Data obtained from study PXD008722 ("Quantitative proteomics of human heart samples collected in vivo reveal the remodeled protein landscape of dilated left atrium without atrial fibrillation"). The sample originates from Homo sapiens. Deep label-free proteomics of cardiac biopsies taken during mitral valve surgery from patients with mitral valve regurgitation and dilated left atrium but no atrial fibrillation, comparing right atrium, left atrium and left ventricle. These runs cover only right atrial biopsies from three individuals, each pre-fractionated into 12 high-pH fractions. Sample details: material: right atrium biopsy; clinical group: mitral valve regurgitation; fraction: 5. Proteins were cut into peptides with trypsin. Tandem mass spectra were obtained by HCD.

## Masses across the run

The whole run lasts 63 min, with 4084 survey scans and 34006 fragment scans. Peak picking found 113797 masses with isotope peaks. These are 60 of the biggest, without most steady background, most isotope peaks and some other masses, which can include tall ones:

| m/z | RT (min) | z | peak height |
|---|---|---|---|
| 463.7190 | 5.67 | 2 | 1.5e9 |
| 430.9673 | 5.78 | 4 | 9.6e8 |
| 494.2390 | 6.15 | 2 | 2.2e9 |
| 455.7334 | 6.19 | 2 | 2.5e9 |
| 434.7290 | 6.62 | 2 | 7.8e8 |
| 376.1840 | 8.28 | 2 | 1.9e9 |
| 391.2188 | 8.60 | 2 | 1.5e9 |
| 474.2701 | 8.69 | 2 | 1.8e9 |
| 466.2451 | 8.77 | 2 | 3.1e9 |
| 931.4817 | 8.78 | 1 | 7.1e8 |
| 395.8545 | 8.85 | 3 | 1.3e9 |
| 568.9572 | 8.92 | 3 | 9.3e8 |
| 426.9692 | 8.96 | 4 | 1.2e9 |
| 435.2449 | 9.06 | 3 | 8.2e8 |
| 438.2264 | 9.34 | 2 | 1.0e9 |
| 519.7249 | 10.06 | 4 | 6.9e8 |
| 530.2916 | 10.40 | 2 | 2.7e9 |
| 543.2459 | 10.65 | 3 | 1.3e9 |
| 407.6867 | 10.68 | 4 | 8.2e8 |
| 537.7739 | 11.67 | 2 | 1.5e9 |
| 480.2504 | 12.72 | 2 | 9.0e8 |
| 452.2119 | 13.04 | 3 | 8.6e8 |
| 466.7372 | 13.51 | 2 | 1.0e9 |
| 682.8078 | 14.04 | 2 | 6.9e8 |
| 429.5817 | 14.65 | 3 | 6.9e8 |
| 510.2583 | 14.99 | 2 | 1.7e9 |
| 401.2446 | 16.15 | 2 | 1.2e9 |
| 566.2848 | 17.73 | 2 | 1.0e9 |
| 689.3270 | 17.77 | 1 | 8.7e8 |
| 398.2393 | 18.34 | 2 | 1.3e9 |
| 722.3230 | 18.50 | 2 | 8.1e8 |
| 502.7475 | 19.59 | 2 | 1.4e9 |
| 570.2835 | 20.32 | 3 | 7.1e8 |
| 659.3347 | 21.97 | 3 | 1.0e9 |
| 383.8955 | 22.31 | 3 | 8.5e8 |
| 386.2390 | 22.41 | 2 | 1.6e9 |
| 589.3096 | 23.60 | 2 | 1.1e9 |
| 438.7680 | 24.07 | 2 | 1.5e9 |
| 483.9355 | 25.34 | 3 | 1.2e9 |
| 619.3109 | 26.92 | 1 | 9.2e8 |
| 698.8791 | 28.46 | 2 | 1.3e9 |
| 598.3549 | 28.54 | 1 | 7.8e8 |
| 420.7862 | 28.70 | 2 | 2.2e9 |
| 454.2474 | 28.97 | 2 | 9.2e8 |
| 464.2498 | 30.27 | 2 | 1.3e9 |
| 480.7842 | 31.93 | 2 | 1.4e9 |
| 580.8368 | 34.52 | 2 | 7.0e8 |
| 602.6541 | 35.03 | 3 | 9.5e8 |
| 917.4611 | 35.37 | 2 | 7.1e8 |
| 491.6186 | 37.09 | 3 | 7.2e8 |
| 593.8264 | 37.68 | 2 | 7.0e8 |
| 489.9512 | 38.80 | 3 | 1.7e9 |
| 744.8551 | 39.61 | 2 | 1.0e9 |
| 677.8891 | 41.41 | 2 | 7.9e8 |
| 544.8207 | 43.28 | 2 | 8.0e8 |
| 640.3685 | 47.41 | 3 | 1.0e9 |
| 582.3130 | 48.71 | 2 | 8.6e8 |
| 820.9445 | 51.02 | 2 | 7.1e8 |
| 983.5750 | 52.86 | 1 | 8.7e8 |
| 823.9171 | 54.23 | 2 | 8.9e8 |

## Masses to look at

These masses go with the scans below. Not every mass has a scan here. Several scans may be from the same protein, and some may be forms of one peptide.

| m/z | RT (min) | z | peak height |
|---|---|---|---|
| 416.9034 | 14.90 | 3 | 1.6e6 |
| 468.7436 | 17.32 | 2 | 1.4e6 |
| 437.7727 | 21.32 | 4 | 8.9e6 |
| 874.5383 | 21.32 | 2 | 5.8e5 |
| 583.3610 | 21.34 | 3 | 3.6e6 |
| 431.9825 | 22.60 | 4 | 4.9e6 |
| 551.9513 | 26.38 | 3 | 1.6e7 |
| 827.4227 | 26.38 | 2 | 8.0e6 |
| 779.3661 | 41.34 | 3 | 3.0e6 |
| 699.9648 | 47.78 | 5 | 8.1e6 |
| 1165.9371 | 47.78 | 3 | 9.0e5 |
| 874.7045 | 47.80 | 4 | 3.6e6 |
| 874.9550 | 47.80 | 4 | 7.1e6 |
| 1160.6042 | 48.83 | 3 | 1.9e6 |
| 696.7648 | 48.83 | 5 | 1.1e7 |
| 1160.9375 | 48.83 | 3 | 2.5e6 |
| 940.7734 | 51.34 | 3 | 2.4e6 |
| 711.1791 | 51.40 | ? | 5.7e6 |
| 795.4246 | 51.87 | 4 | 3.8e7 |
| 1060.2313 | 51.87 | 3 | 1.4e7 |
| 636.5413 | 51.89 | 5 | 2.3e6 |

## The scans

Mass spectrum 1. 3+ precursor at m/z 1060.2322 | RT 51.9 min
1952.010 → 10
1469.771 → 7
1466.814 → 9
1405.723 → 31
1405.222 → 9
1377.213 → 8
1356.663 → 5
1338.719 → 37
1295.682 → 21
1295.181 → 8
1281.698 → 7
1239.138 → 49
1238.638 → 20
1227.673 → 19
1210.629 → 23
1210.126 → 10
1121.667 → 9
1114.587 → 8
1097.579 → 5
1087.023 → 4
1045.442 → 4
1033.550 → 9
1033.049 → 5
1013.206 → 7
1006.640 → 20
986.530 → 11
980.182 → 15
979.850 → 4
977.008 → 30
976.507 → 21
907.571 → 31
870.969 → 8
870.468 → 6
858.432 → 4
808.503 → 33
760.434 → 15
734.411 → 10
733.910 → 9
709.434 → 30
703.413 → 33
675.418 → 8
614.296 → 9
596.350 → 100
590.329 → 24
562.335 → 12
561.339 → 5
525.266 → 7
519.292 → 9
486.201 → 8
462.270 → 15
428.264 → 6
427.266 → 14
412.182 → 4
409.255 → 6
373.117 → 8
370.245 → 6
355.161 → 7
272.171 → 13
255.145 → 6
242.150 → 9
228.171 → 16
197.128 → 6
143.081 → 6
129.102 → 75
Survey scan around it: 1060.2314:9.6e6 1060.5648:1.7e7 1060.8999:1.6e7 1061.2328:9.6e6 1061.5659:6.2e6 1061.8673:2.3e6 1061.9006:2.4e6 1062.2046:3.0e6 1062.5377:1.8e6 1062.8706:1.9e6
Match: AAVKGYLGPEQLPDC(cam)LKGC(cam)DVVVIPAGVPR
Match probability: 0.99
Not ruled out: none
Explained peaks: 143.081 b2, 197.128 internal VP, 228.171 internal VK, 242.150 b3, 255.145 y2-NH3, 272.171 y2, 355.161 internal PEQ, 370.245 b4, 373.117 internal PDC(cam), 409.255 b5-H2O, 412.182 internal GPEQ, 427.266 b5, 428.264 y4, 462.270 internal KGYL, 486.201 internal LPDC(cam), 561.339 y11++, 562.335 a6, 590.329 b6, 596.350 y6, 614.296 internal PDC(cam)LK, 675.418 a7, 703.413 b7, 709.434 y7, 733.910 y14++, 734.411 y14++ 13C, 760.434 b8, 808.503 y8, 870.468 y16++, 870.969 y16++ 13C, 907.571 y9, 976.507 y18++, 977.008 y18++ 13C, 979.850 y27+++, 980.182 y27+++ 13C, 986.530 b10, 1006.640 y10, 1033.049 y19++, 1033.550 y19++ 13C, 1087.023 b20++, 1114.587 b11, 1121.667 y11, 1210.126 y22++, 1210.629 y22++ 13C, 1227.673 b12, 1238.638 y23++, 1239.138 y23++ 13C, 1281.698 y12, 1295.181 y24++, 1295.682 y24++ 13C, 1338.719 y13, 1405.222 y26++, 1466.814 y14, 1952.010 y18

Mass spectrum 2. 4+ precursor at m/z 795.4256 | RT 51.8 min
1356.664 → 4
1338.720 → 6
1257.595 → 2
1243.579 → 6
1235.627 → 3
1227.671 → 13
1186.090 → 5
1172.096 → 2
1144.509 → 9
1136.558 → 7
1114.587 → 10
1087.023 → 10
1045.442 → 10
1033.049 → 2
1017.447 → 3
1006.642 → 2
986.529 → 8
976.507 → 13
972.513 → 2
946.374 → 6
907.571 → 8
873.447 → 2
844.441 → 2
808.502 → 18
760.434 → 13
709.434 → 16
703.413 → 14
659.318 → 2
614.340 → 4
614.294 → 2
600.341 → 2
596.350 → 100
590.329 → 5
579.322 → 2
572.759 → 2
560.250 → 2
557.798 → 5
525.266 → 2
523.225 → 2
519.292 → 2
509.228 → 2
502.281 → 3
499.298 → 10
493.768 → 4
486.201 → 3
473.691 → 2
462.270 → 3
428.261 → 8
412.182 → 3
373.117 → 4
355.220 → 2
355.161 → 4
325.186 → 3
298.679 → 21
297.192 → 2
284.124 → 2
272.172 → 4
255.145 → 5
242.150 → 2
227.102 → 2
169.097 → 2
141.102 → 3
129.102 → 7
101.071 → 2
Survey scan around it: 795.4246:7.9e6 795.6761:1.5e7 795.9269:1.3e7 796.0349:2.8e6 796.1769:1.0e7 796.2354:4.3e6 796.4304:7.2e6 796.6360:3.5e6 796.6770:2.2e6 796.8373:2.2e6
Same neutral mass as scan 1, at another charge and at about the same time. Shared peaks include that scan's y6, y7, y8, y9, y10, y13, y18++ and y19++.
Match: AAVKGYLGPEQLPDC(cam)LKGC(cam)DVVVIPAGVPR
Match probability: 0.99
Not ruled out: none
Explained peaks: 101.071 Imm-Q, 141.102 internal PA-CO, 169.097 internal PA, 227.102 internal PE, 242.150 b3, 255.145 y2-NH3, 272.172 y2, 284.124 internal GPE, 298.679 y6++, 325.186 internal PAGV, 355.161 internal PEQ, 355.220 y7++, 373.117 internal PDC(cam), 412.182 internal GPEQ, 428.261 y4, 462.270 internal KGYL, 486.201 internal LPDC(cam), 493.768 b10++, 499.298 y5, 557.798 b11++, 579.322 y6-NH3, 590.329 b6, 596.350 y6, 614.294 internal PDC(cam)LK, 614.340 b12++, 703.413 b7, 709.434 y7, 760.434 b8, 808.502 y8, 907.571 y9, 976.507 y18++, 986.529 b10, 1006.642 y10, 1033.049 y19++, 1087.023 b20++, 1114.587 b11, 1136.558 b21++, 1186.090 b22++, 1227.671 b12, 1235.627 b23++, 1338.720 y13

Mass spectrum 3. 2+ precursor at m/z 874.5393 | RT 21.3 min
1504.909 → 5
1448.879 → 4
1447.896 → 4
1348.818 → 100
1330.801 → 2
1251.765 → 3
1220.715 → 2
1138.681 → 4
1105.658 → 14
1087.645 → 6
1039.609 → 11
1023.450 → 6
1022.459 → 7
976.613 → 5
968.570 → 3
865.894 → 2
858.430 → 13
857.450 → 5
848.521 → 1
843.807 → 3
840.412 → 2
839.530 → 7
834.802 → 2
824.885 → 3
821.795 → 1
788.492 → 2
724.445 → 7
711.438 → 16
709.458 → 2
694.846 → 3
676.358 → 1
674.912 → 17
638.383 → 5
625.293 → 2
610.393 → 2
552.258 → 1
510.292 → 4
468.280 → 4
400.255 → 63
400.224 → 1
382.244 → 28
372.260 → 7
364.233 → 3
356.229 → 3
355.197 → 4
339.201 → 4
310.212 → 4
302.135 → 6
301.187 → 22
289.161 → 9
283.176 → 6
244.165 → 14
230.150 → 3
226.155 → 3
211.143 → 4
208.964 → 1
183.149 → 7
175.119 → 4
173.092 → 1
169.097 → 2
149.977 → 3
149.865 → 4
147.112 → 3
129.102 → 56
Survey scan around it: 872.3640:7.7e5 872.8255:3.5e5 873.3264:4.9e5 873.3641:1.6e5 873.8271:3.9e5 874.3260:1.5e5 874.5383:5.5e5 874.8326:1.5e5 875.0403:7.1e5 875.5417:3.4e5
Match: ATKVPLVAEKPLKEPK
Match probability: 0.99
Not ruled out: none
Explained peaks: 129.102 y1-H2O, 147.112 y1, 173.092 b2, 183.149 internal PL-CO, 211.143 internal PL, 226.155 y2-H2O, 230.150 internal TK, 244.165 y2, 283.176 b3-H2O, 301.187 b3, 310.212 internal VPL, 355.197 y3-H2O, 372.260 a4, 382.244 b4-H2O, 400.255 b4, 468.280 internal EKPL, 510.292 internal PLVAE, 610.393 b6, 638.383 internal PLVAEK, 674.912 y12++, 709.458 b7, 711.438 y6, 724.445 y13++, 788.492 y14++, 839.530 y7, 968.570 y8, 1039.609 y9, 1138.681 y10, 1251.765 y11, 1330.801 y12-H2O, 1348.818 y12, 1447.896 y13, 1504.909 b14

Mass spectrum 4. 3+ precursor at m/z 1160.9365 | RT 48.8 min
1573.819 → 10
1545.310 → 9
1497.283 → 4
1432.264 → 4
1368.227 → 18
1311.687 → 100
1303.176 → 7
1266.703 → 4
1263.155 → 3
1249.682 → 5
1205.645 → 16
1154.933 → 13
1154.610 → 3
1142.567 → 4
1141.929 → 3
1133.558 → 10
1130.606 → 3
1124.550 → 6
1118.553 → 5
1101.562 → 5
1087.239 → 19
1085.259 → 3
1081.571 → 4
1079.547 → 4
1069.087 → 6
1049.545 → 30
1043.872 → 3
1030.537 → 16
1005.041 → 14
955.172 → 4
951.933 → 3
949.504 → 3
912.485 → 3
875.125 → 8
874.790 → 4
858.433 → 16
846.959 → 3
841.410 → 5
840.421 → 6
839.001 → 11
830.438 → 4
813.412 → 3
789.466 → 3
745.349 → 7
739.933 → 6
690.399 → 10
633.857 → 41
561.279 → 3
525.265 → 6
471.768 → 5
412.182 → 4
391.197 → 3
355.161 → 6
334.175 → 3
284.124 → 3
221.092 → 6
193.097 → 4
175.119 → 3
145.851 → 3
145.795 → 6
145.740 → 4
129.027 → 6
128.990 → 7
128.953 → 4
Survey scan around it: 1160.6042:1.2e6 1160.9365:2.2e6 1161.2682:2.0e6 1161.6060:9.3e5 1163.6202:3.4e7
Match: GYLGPEQLPDC(cam)LKGC(cam)DVVVIPAGVPRKPGMTR as its M+1 isotope
Match probability: 0.99
Not ruled out: none
Explained peaks: 175.119 y1, 193.097 a2, 221.092 b2, 284.124 internal GPE, 334.175 b3, 355.161 internal PEQ, 391.197 b4, 412.182 internal GPEQ, 471.768 y8++, 561.279 y5, 633.857 y12++, 690.399 y13++, 739.933 y14++, 745.349 b7, 789.466 y15++, 830.438 a8, 839.001 y16++, 840.421 b8-H2O, 841.410 b8-NH3, 858.433 b8, 951.933 b17++, 1005.041 y19++, 1049.545 y29+++, 1069.087 y20++, 1087.239 y30+++, 1154.933 parent-NH3+++, 1205.645 y22++, 1249.682 y12-NH3, 1263.155 y23++, 1266.703 y12, 1303.176 y24-NH3++, 1311.687 y24++, 1368.227 y25++, 1432.264 y26++, 1545.310 y28++, 1573.819 y29++

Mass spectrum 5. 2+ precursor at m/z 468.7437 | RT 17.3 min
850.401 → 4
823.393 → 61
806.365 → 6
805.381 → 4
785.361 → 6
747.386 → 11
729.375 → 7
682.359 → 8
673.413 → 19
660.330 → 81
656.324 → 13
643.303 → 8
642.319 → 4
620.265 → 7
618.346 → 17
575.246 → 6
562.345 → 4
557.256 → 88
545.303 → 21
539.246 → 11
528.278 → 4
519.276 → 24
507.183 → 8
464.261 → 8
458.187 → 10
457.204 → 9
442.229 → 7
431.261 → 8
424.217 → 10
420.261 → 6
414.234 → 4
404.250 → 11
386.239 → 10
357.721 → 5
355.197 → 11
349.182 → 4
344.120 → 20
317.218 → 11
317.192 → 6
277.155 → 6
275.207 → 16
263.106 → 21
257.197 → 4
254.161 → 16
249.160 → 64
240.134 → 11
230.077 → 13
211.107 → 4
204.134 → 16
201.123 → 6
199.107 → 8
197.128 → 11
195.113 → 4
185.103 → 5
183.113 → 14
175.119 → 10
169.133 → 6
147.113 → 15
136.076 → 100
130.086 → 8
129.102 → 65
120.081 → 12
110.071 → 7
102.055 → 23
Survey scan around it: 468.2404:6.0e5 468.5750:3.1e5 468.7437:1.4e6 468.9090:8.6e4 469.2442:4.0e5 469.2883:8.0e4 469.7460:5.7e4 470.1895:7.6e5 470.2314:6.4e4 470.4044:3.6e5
Match: unassigned

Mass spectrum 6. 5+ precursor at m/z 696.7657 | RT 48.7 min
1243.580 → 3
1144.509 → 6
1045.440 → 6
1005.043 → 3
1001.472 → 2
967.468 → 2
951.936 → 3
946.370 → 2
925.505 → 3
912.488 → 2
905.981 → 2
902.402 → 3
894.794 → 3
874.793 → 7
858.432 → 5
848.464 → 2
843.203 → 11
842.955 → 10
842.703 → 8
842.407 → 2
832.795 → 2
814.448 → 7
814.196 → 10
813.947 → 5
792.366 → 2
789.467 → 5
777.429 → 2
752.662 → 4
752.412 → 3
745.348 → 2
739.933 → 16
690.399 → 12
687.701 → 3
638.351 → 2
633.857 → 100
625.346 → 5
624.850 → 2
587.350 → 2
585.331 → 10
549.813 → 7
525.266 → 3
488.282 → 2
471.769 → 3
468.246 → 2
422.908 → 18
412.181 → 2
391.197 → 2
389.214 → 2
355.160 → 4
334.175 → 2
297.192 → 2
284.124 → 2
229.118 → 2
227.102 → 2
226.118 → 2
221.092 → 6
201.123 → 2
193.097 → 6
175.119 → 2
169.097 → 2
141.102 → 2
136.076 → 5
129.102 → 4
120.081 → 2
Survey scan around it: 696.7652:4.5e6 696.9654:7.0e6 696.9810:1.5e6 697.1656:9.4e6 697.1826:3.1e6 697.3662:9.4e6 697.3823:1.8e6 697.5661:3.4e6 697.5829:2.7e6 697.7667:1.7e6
Match: GYLGPEQLPDC(cam)LKGC(cam)DVVVIPAGVPRKPGMTR
Match probability: 0.90
Not ruled out: none
Explained peaks: 136.076 Imm-Y, 141.102 internal PA-CO, 169.097 internal PA, 175.119 y1, 193.097 a2, 221.092 b2, 226.118 internal PAG, 227.102 internal PE, 284.124 internal GPE, 334.175 b3, 355.160 internal PEQ, 391.197 b4, 412.181 internal GPEQ, 422.908 y12+++, 468.246 internal PEQL, 471.769 y8++, 549.813 y10++, 585.331 y11++, 624.850 y12-H2O++, 625.346 y12-NH3++, 633.857 y12++, 690.399 y13++, 739.933 y14++, 745.348 b7, 789.467 y15++, 858.432 b8, 874.793 y24+++, 902.402 b16++, 912.488 y25+++, 925.505 y8-NH3, 951.936 b17++, 1001.472 b18++, 1005.043 y19++

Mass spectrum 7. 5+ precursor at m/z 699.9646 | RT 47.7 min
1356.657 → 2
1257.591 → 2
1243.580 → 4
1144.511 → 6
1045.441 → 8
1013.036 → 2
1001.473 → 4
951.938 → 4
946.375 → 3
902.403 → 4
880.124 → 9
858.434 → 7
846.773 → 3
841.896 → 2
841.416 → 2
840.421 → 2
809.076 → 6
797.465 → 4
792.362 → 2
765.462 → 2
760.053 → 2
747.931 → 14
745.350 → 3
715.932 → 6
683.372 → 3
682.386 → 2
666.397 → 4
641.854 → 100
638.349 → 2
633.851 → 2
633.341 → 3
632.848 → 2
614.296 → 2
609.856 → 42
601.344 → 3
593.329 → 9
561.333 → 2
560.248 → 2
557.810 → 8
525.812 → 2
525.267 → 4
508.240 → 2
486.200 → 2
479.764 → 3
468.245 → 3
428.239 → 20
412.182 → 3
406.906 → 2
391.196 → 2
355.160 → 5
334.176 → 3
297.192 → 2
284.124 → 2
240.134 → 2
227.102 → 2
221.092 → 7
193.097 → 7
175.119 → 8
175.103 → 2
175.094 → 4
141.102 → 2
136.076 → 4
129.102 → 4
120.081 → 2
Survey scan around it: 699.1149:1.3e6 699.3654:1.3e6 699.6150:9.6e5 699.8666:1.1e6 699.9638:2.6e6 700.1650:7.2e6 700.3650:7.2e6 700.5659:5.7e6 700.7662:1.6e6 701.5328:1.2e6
Compared with scan 6, the neutral mass is about 15.99 Da heavier. Recurring here: that scan's b3, b4, b7, b8, b16++, b17++, b18++ and y1. Moved by the same mass, divided by the ion's charge: scan 6's y8++ to 479.764, y10++ to 557.810, y11++ to 593.329, y12++ to 641.854, y12+++ to 428.239.
Match: GYLGPEQLPDC(cam)LKGC(cam)DVVVIPAGVPRKPGM(ox)TR
Match probability: 0.90
Not ruled out: none
Explained peaks: 136.076 Imm-Y, 175.119 y1, 193.097 a2, 221.092 b2, 227.102 internal PE, 284.124 internal GPE, 334.176 b3, 355.160 internal PEQ, 391.196 b4, 412.182 internal GPEQ, 428.239 y12+++, 468.245 internal PEQL, 479.764 y8++, 486.200 internal LPDC(cam), 525.812 y10-CH4SO++, 557.810 y10++, 560.248 y5-NH3, 561.333 y11-CH4SO++, 593.329 y11++, 609.856 y12-CH4SO++, 614.296 internal PDC(cam)LK, 632.848 y12-H2O++, 633.341 y12-NH3++, 641.854 y12++, 715.932 y14-CH4SO++, 745.350 b7, 747.931 y14++, 765.462 y15-CH4SO++, 797.465 y15++, 840.421 b8-H2O, 858.434 b8, 880.124 y24+++, 902.403 b16++, 951.938 b17++, 1001.473 b18++, 1013.036 y19++

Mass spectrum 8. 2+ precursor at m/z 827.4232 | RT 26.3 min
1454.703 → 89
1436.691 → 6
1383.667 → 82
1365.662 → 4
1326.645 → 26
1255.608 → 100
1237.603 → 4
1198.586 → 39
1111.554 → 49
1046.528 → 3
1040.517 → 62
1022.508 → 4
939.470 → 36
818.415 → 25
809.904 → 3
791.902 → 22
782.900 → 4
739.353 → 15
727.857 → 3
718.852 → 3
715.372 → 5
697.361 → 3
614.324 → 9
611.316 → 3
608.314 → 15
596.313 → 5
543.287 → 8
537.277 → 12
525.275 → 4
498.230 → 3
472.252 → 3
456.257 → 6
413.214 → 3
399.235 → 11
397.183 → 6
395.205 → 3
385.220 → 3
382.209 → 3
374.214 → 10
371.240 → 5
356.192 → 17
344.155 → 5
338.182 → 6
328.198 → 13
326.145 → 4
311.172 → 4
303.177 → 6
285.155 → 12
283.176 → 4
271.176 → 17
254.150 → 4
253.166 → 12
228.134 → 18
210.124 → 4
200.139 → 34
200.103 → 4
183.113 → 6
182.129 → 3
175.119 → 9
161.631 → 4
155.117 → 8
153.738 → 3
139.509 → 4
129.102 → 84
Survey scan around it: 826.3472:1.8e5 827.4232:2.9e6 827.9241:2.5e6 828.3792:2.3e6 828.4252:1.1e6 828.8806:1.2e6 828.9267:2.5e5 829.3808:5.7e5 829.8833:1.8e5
Match: AKAGAGSATLSMAYAGAR
Match probability: 0.99
Not ruled out: none
Explained peaks: 175.119 y1, 182.129 b2-H2O, 183.113 b2-NH3, 200.103 internal AGA, 200.139 b2, 253.166 b3-H2O, 254.150 b3-NH3, 271.176 b3, 303.177 y3, 311.172 b4-NH3, 328.198 b4, 371.240 a5, 374.214 y4, 382.209 b5-NH3, 399.235 b5, 456.257 b6, 525.275 b7-H2O, 537.277 y5, 543.287 b7, 596.313 b8-H2O, 608.314 y6, 614.324 b8, 697.361 b9-H2O, 715.372 b9, 718.852 y16-H2O++, 727.857 y16++, 739.353 y7, 782.900 y17-H2O++, 791.902 y17++, 818.415 parent-H2O++, 939.470 y9, 1022.508 y10-H2O, 1040.517 y10, 1046.528 b12, 1111.554 y11, 1198.586 y12, 1237.603 y13-H2O, 1255.608 y13, 1326.645 y14, 1365.662 y15-H2O, 1383.667 y15, 1436.691 y16-H2O, 1454.703 y16

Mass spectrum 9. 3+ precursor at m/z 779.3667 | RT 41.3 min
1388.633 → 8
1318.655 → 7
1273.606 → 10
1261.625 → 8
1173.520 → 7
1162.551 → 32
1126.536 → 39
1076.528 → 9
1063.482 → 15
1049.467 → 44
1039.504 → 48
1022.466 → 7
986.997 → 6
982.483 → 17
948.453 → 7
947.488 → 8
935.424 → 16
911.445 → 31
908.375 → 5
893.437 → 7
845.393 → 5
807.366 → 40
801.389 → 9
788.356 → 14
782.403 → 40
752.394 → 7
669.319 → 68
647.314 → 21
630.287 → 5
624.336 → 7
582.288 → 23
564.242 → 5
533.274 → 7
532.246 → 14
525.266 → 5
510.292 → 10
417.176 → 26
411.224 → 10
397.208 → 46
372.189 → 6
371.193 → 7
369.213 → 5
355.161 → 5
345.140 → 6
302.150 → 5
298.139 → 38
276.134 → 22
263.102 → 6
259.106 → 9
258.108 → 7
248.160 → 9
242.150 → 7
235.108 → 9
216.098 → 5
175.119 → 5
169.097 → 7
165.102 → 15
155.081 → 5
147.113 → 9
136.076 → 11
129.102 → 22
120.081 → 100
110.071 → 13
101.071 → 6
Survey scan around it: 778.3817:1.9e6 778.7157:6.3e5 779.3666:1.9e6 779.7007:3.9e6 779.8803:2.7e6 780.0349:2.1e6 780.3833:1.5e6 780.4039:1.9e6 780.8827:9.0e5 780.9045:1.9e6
Match: FQKENPGFDFSGAEISGNYTK
Match probability: 0.99
Not ruled out: none
Explained peaks: 101.071 Imm-Q, 120.081 Imm-F, 129.102 y1-H2O, 136.076 Imm-Y, 147.113 y1, 155.081 internal PG, 216.098 internal SGA, 235.108 internal FS, 248.160 y2, 258.108 internal GAE, 259.106 b2-NH3, 263.102 internal FD, 276.134 b2, 302.150 internal PGF, 345.140 internal SGAE, 371.193 internal GAEI, 372.189 internal KEN, 411.224 y3, 417.176 internal PGFD, 525.266 y4, 532.246 b9++, 533.274 b4, 564.242 internal PGFDF, 582.288 y5, 630.287 b5-NH3, 647.314 b5, 669.319 y6, 782.403 y7, 788.356 y15-NH3++, 801.389 b7, 845.393 y16++, 893.437 y8-H2O, 911.445 y8, 948.453 b8, 982.483 y9, 1039.504 y10, 1063.482 b9, 1126.536 y11, 1273.606 y12, 1388.633 y13

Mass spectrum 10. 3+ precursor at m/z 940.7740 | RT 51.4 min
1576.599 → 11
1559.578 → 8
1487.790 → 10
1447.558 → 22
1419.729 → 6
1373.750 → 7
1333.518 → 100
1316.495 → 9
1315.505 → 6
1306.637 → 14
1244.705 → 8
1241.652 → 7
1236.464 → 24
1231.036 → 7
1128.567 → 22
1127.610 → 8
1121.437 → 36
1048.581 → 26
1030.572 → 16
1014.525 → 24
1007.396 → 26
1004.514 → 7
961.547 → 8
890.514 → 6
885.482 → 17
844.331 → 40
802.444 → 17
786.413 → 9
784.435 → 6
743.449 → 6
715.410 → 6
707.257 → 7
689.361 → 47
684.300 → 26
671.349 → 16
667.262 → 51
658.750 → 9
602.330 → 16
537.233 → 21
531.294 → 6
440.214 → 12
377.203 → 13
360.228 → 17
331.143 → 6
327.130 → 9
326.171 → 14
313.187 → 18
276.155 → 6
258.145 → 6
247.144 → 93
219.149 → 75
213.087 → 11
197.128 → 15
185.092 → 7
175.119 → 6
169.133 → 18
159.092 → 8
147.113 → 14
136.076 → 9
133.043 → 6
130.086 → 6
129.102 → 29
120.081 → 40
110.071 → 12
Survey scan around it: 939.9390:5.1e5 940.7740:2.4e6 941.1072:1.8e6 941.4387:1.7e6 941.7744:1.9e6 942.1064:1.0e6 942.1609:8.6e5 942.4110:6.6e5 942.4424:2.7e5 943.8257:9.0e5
Match: FVLPSKAFASPVENPDNYC(cam)FC(cam)TEK
Match probability: 0.99
Not ruled out: none
Explained peaks: 120.081 Imm-F, 129.102 y1-H2O, 130.086 y1-NH3, 133.043 Imm-C(cam), 136.076 Imm-Y, 147.113 y1, 169.133 internal PV-CO, 185.092 internal PS, 197.128 internal PV, 213.087 internal PD, 219.149 a2, 247.144 b2, 258.145 y2-H2O, 276.155 y2, 313.187 internal PSK, 326.171 internal PVE, 327.130 internal NPD, 360.228 b3, 377.203 y3, 440.214 internal PVEN, 531.294 internal PSKAF, 537.233 y4, 602.330 internal PSKAFA, 658.750 y10-NH3++, 667.262 y10++, 684.300 y5, 743.449 b7, 844.331 y6, 890.514 b8, 961.547 b9, 1007.396 y7, 1030.572 b10-H2O, 1048.581 b10, 1121.437 y8, 1231.036 y21++, 1236.464 y9, 1244.705 b12, 1315.505 y10-H2O, 1316.495 y10-NH3, 1333.518 y10, 1373.750 b13, 1447.558 y11, 1487.790 b14, 1559.578 y12-NH3, 1576.599 y12

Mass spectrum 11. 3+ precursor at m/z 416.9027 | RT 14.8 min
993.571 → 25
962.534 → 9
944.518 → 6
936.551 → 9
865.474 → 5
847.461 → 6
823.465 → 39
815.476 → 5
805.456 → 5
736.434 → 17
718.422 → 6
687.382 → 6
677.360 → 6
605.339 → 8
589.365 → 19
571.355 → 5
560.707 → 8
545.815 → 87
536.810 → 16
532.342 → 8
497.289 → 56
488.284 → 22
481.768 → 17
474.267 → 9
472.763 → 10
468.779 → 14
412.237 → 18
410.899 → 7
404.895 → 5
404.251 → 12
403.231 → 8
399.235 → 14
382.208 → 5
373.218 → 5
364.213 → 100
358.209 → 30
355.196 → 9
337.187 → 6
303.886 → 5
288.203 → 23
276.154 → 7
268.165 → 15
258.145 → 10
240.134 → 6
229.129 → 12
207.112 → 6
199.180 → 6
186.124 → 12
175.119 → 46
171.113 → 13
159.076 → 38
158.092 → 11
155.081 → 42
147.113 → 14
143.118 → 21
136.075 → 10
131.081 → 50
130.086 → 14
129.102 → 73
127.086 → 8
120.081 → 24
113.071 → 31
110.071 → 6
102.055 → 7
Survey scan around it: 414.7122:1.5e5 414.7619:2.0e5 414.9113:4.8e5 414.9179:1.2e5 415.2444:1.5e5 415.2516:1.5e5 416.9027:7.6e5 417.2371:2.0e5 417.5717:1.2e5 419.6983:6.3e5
Match: GTPGLSFGKKEK
Match probability: 0.99
Not ruled out: none
Explained peaks: 102.055 Imm-E, 120.081 Imm-F, 127.086 internal PG-CO, 129.102 y1-H2O, 130.086 y1-NH3, 131.081 a2, 143.118 internal GL-CO, 147.113 y1, 155.081 internal PG, 159.076 b2, 171.113 internal GL, 186.124 internal GK, 258.145 y2-H2O, 268.165 internal PGL, 276.154 y2, 355.196 internal PGLS, 364.213 y10+++, 403.231 y7-H2O++, 404.251 y3, 410.899 parent-H2O+++, 412.237 y7++, 468.779 y8++, 488.284 y9-H2O++, 497.289 y9++, 532.342 y4, 536.810 y10-H2O++, 545.815 y10++, 571.355 y5-H2O, 589.365 y5, 718.422 y6-H2O, 736.434 y6, 805.456 y7-H2O, 823.465 y7, 936.551 y8, 993.571 y9

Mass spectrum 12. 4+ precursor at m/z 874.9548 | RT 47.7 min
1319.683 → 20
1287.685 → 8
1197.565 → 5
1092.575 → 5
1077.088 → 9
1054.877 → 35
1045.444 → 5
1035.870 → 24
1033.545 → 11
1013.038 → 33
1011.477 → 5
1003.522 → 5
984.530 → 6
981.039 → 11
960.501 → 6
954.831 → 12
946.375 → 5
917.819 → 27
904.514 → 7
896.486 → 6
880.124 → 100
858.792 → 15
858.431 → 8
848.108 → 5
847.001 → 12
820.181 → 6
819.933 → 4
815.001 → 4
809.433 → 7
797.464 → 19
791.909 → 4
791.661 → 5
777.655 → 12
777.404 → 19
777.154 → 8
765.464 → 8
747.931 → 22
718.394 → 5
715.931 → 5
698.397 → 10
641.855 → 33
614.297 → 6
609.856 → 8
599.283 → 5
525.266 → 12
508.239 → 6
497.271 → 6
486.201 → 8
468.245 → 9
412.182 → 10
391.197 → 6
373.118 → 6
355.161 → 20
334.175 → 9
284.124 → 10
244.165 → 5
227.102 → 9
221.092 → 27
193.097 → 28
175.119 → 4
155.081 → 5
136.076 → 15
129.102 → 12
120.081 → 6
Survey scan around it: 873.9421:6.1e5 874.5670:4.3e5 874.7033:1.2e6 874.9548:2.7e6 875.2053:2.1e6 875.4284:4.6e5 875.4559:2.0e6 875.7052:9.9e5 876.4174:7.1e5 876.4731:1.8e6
Match: GYLGPEQLPDC(cam)LKGC(cam)DVVVIPAGVPRKPGM(ox)TR as its M+1 isotope
Match probability: 0.60
Not ruled out: GYLGPEQLPDC(cam)LKGC(cam)DVVVIPAGVPRKP(ox)GMTR as its M+1 isotope, probability 0.35
The doubt is over which residue is modified.
Explained peaks (top candidate): 136.076 Imm-Y, 155.081 internal GP, 175.119 y1, 193.097 a2, 221.092 b2, 227.102 internal PE, 284.124 internal GPE, 334.175 b3, 355.161 internal PEQ, 373.118 internal PDC(cam), 391.197 b4, 412.182 internal GPEQ, 468.245 internal PEQL, 486.201 internal LPDC(cam), 599.283 b6-H2O, 609.856 y12-CH4SO++, 614.297 internal PDC(cam)LK, 641.855 y12++, 698.397 y13++, 715.931 y14-CH4SO++, 718.394 y20+++, 747.931 y14++, 765.464 y15-CH4SO++, 797.464 y15++, 809.433 y22+++, 815.001 y16-CH4SO++, 847.001 y16++, 858.431 b8, 880.124 y24+++, 904.514 y17++, 917.819 y25+++, 960.501 y26+++, 981.039 y19-CH4SO++, 984.530 y18++, 1003.522 y27+++, 1013.038 y19++, 1035.870 y28+++, 1054.877 y29+++, 1077.088 y20++, 1092.575 y30+++, 1287.685 y24-CH4SO++, 1319.683 y24++

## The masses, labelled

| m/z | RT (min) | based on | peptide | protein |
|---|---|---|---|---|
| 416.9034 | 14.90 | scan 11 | GTPGLSFGKKEK | ACAD8 |
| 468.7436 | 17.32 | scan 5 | unknown | - |
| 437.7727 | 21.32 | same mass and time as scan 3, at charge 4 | ATKVPLVAEKPLKEPK | GARS1 |
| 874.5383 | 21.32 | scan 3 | ATKVPLVAEKPLKEPK | GARS1 |
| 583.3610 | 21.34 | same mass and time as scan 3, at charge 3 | ATKVPLVAEKPLKEPK | GARS1 |
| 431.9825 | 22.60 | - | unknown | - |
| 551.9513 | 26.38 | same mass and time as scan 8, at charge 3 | AKAGAGSATLSMAYAGAR | MDH2 |
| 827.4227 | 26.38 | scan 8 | AKAGAGSATLSMAYAGAR | MDH2 |
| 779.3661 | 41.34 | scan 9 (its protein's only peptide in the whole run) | FQKENPGFDFSGAEISGNYTK | NUDCD2 (rests on one peptide) |
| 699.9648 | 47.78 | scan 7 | GYLGPEQLPDC(cam)LKGC(cam)DVVVIPAGVPRKPGM(ox)TR | MDH2 |
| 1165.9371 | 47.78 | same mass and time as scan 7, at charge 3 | GYLGPEQLPDC(cam)LKGC(cam)DVVVIPAGVPRKPGM(ox)TR | MDH2 |
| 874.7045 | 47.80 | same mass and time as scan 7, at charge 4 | GYLGPEQLPDC(cam)LKGC(cam)DVVVIPAGVPRKPGM(ox)TR | MDH2 |
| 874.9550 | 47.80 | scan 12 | GYLGPEQLPDC(cam)LKGC(cam)DVVVIPAGVPRKPGM(ox)TR as its M+1 isotope (site uncertain) | MDH2 |
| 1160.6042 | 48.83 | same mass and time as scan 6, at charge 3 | GYLGPEQLPDC(cam)LKGC(cam)DVVVIPAGVPRKPGMTR | MDH2 |
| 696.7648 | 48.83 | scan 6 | GYLGPEQLPDC(cam)LKGC(cam)DVVVIPAGVPRKPGMTR | MDH2 |
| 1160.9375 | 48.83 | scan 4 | GYLGPEQLPDC(cam)LKGC(cam)DVVVIPAGVPRKPGMTR as its M+1 isotope | MDH2 |
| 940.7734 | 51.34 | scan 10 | FVLPSKAFASPVENPDNYC(cam)FC(cam)TEK | CD36 |
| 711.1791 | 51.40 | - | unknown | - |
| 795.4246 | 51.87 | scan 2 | AAVKGYLGPEQLPDC(cam)LKGC(cam)DVVVIPAGVPR | MDH2 |
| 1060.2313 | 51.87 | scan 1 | AAVKGYLGPEQLPDC(cam)LKGC(cam)DVVVIPAGVPR | MDH2 |
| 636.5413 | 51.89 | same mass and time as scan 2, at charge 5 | AAVKGYLGPEQLPDC(cam)LKGC(cam)DVVVIPAGVPR | MDH2 |

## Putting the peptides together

- Scans 1, 2, 4, 6, 7, 8 and 12: 3 peptides of Malate dehydrogenase, mitochondrial (MDH2, P40926). These scans cover residues 75-110 and 240-257 of its 338 residues.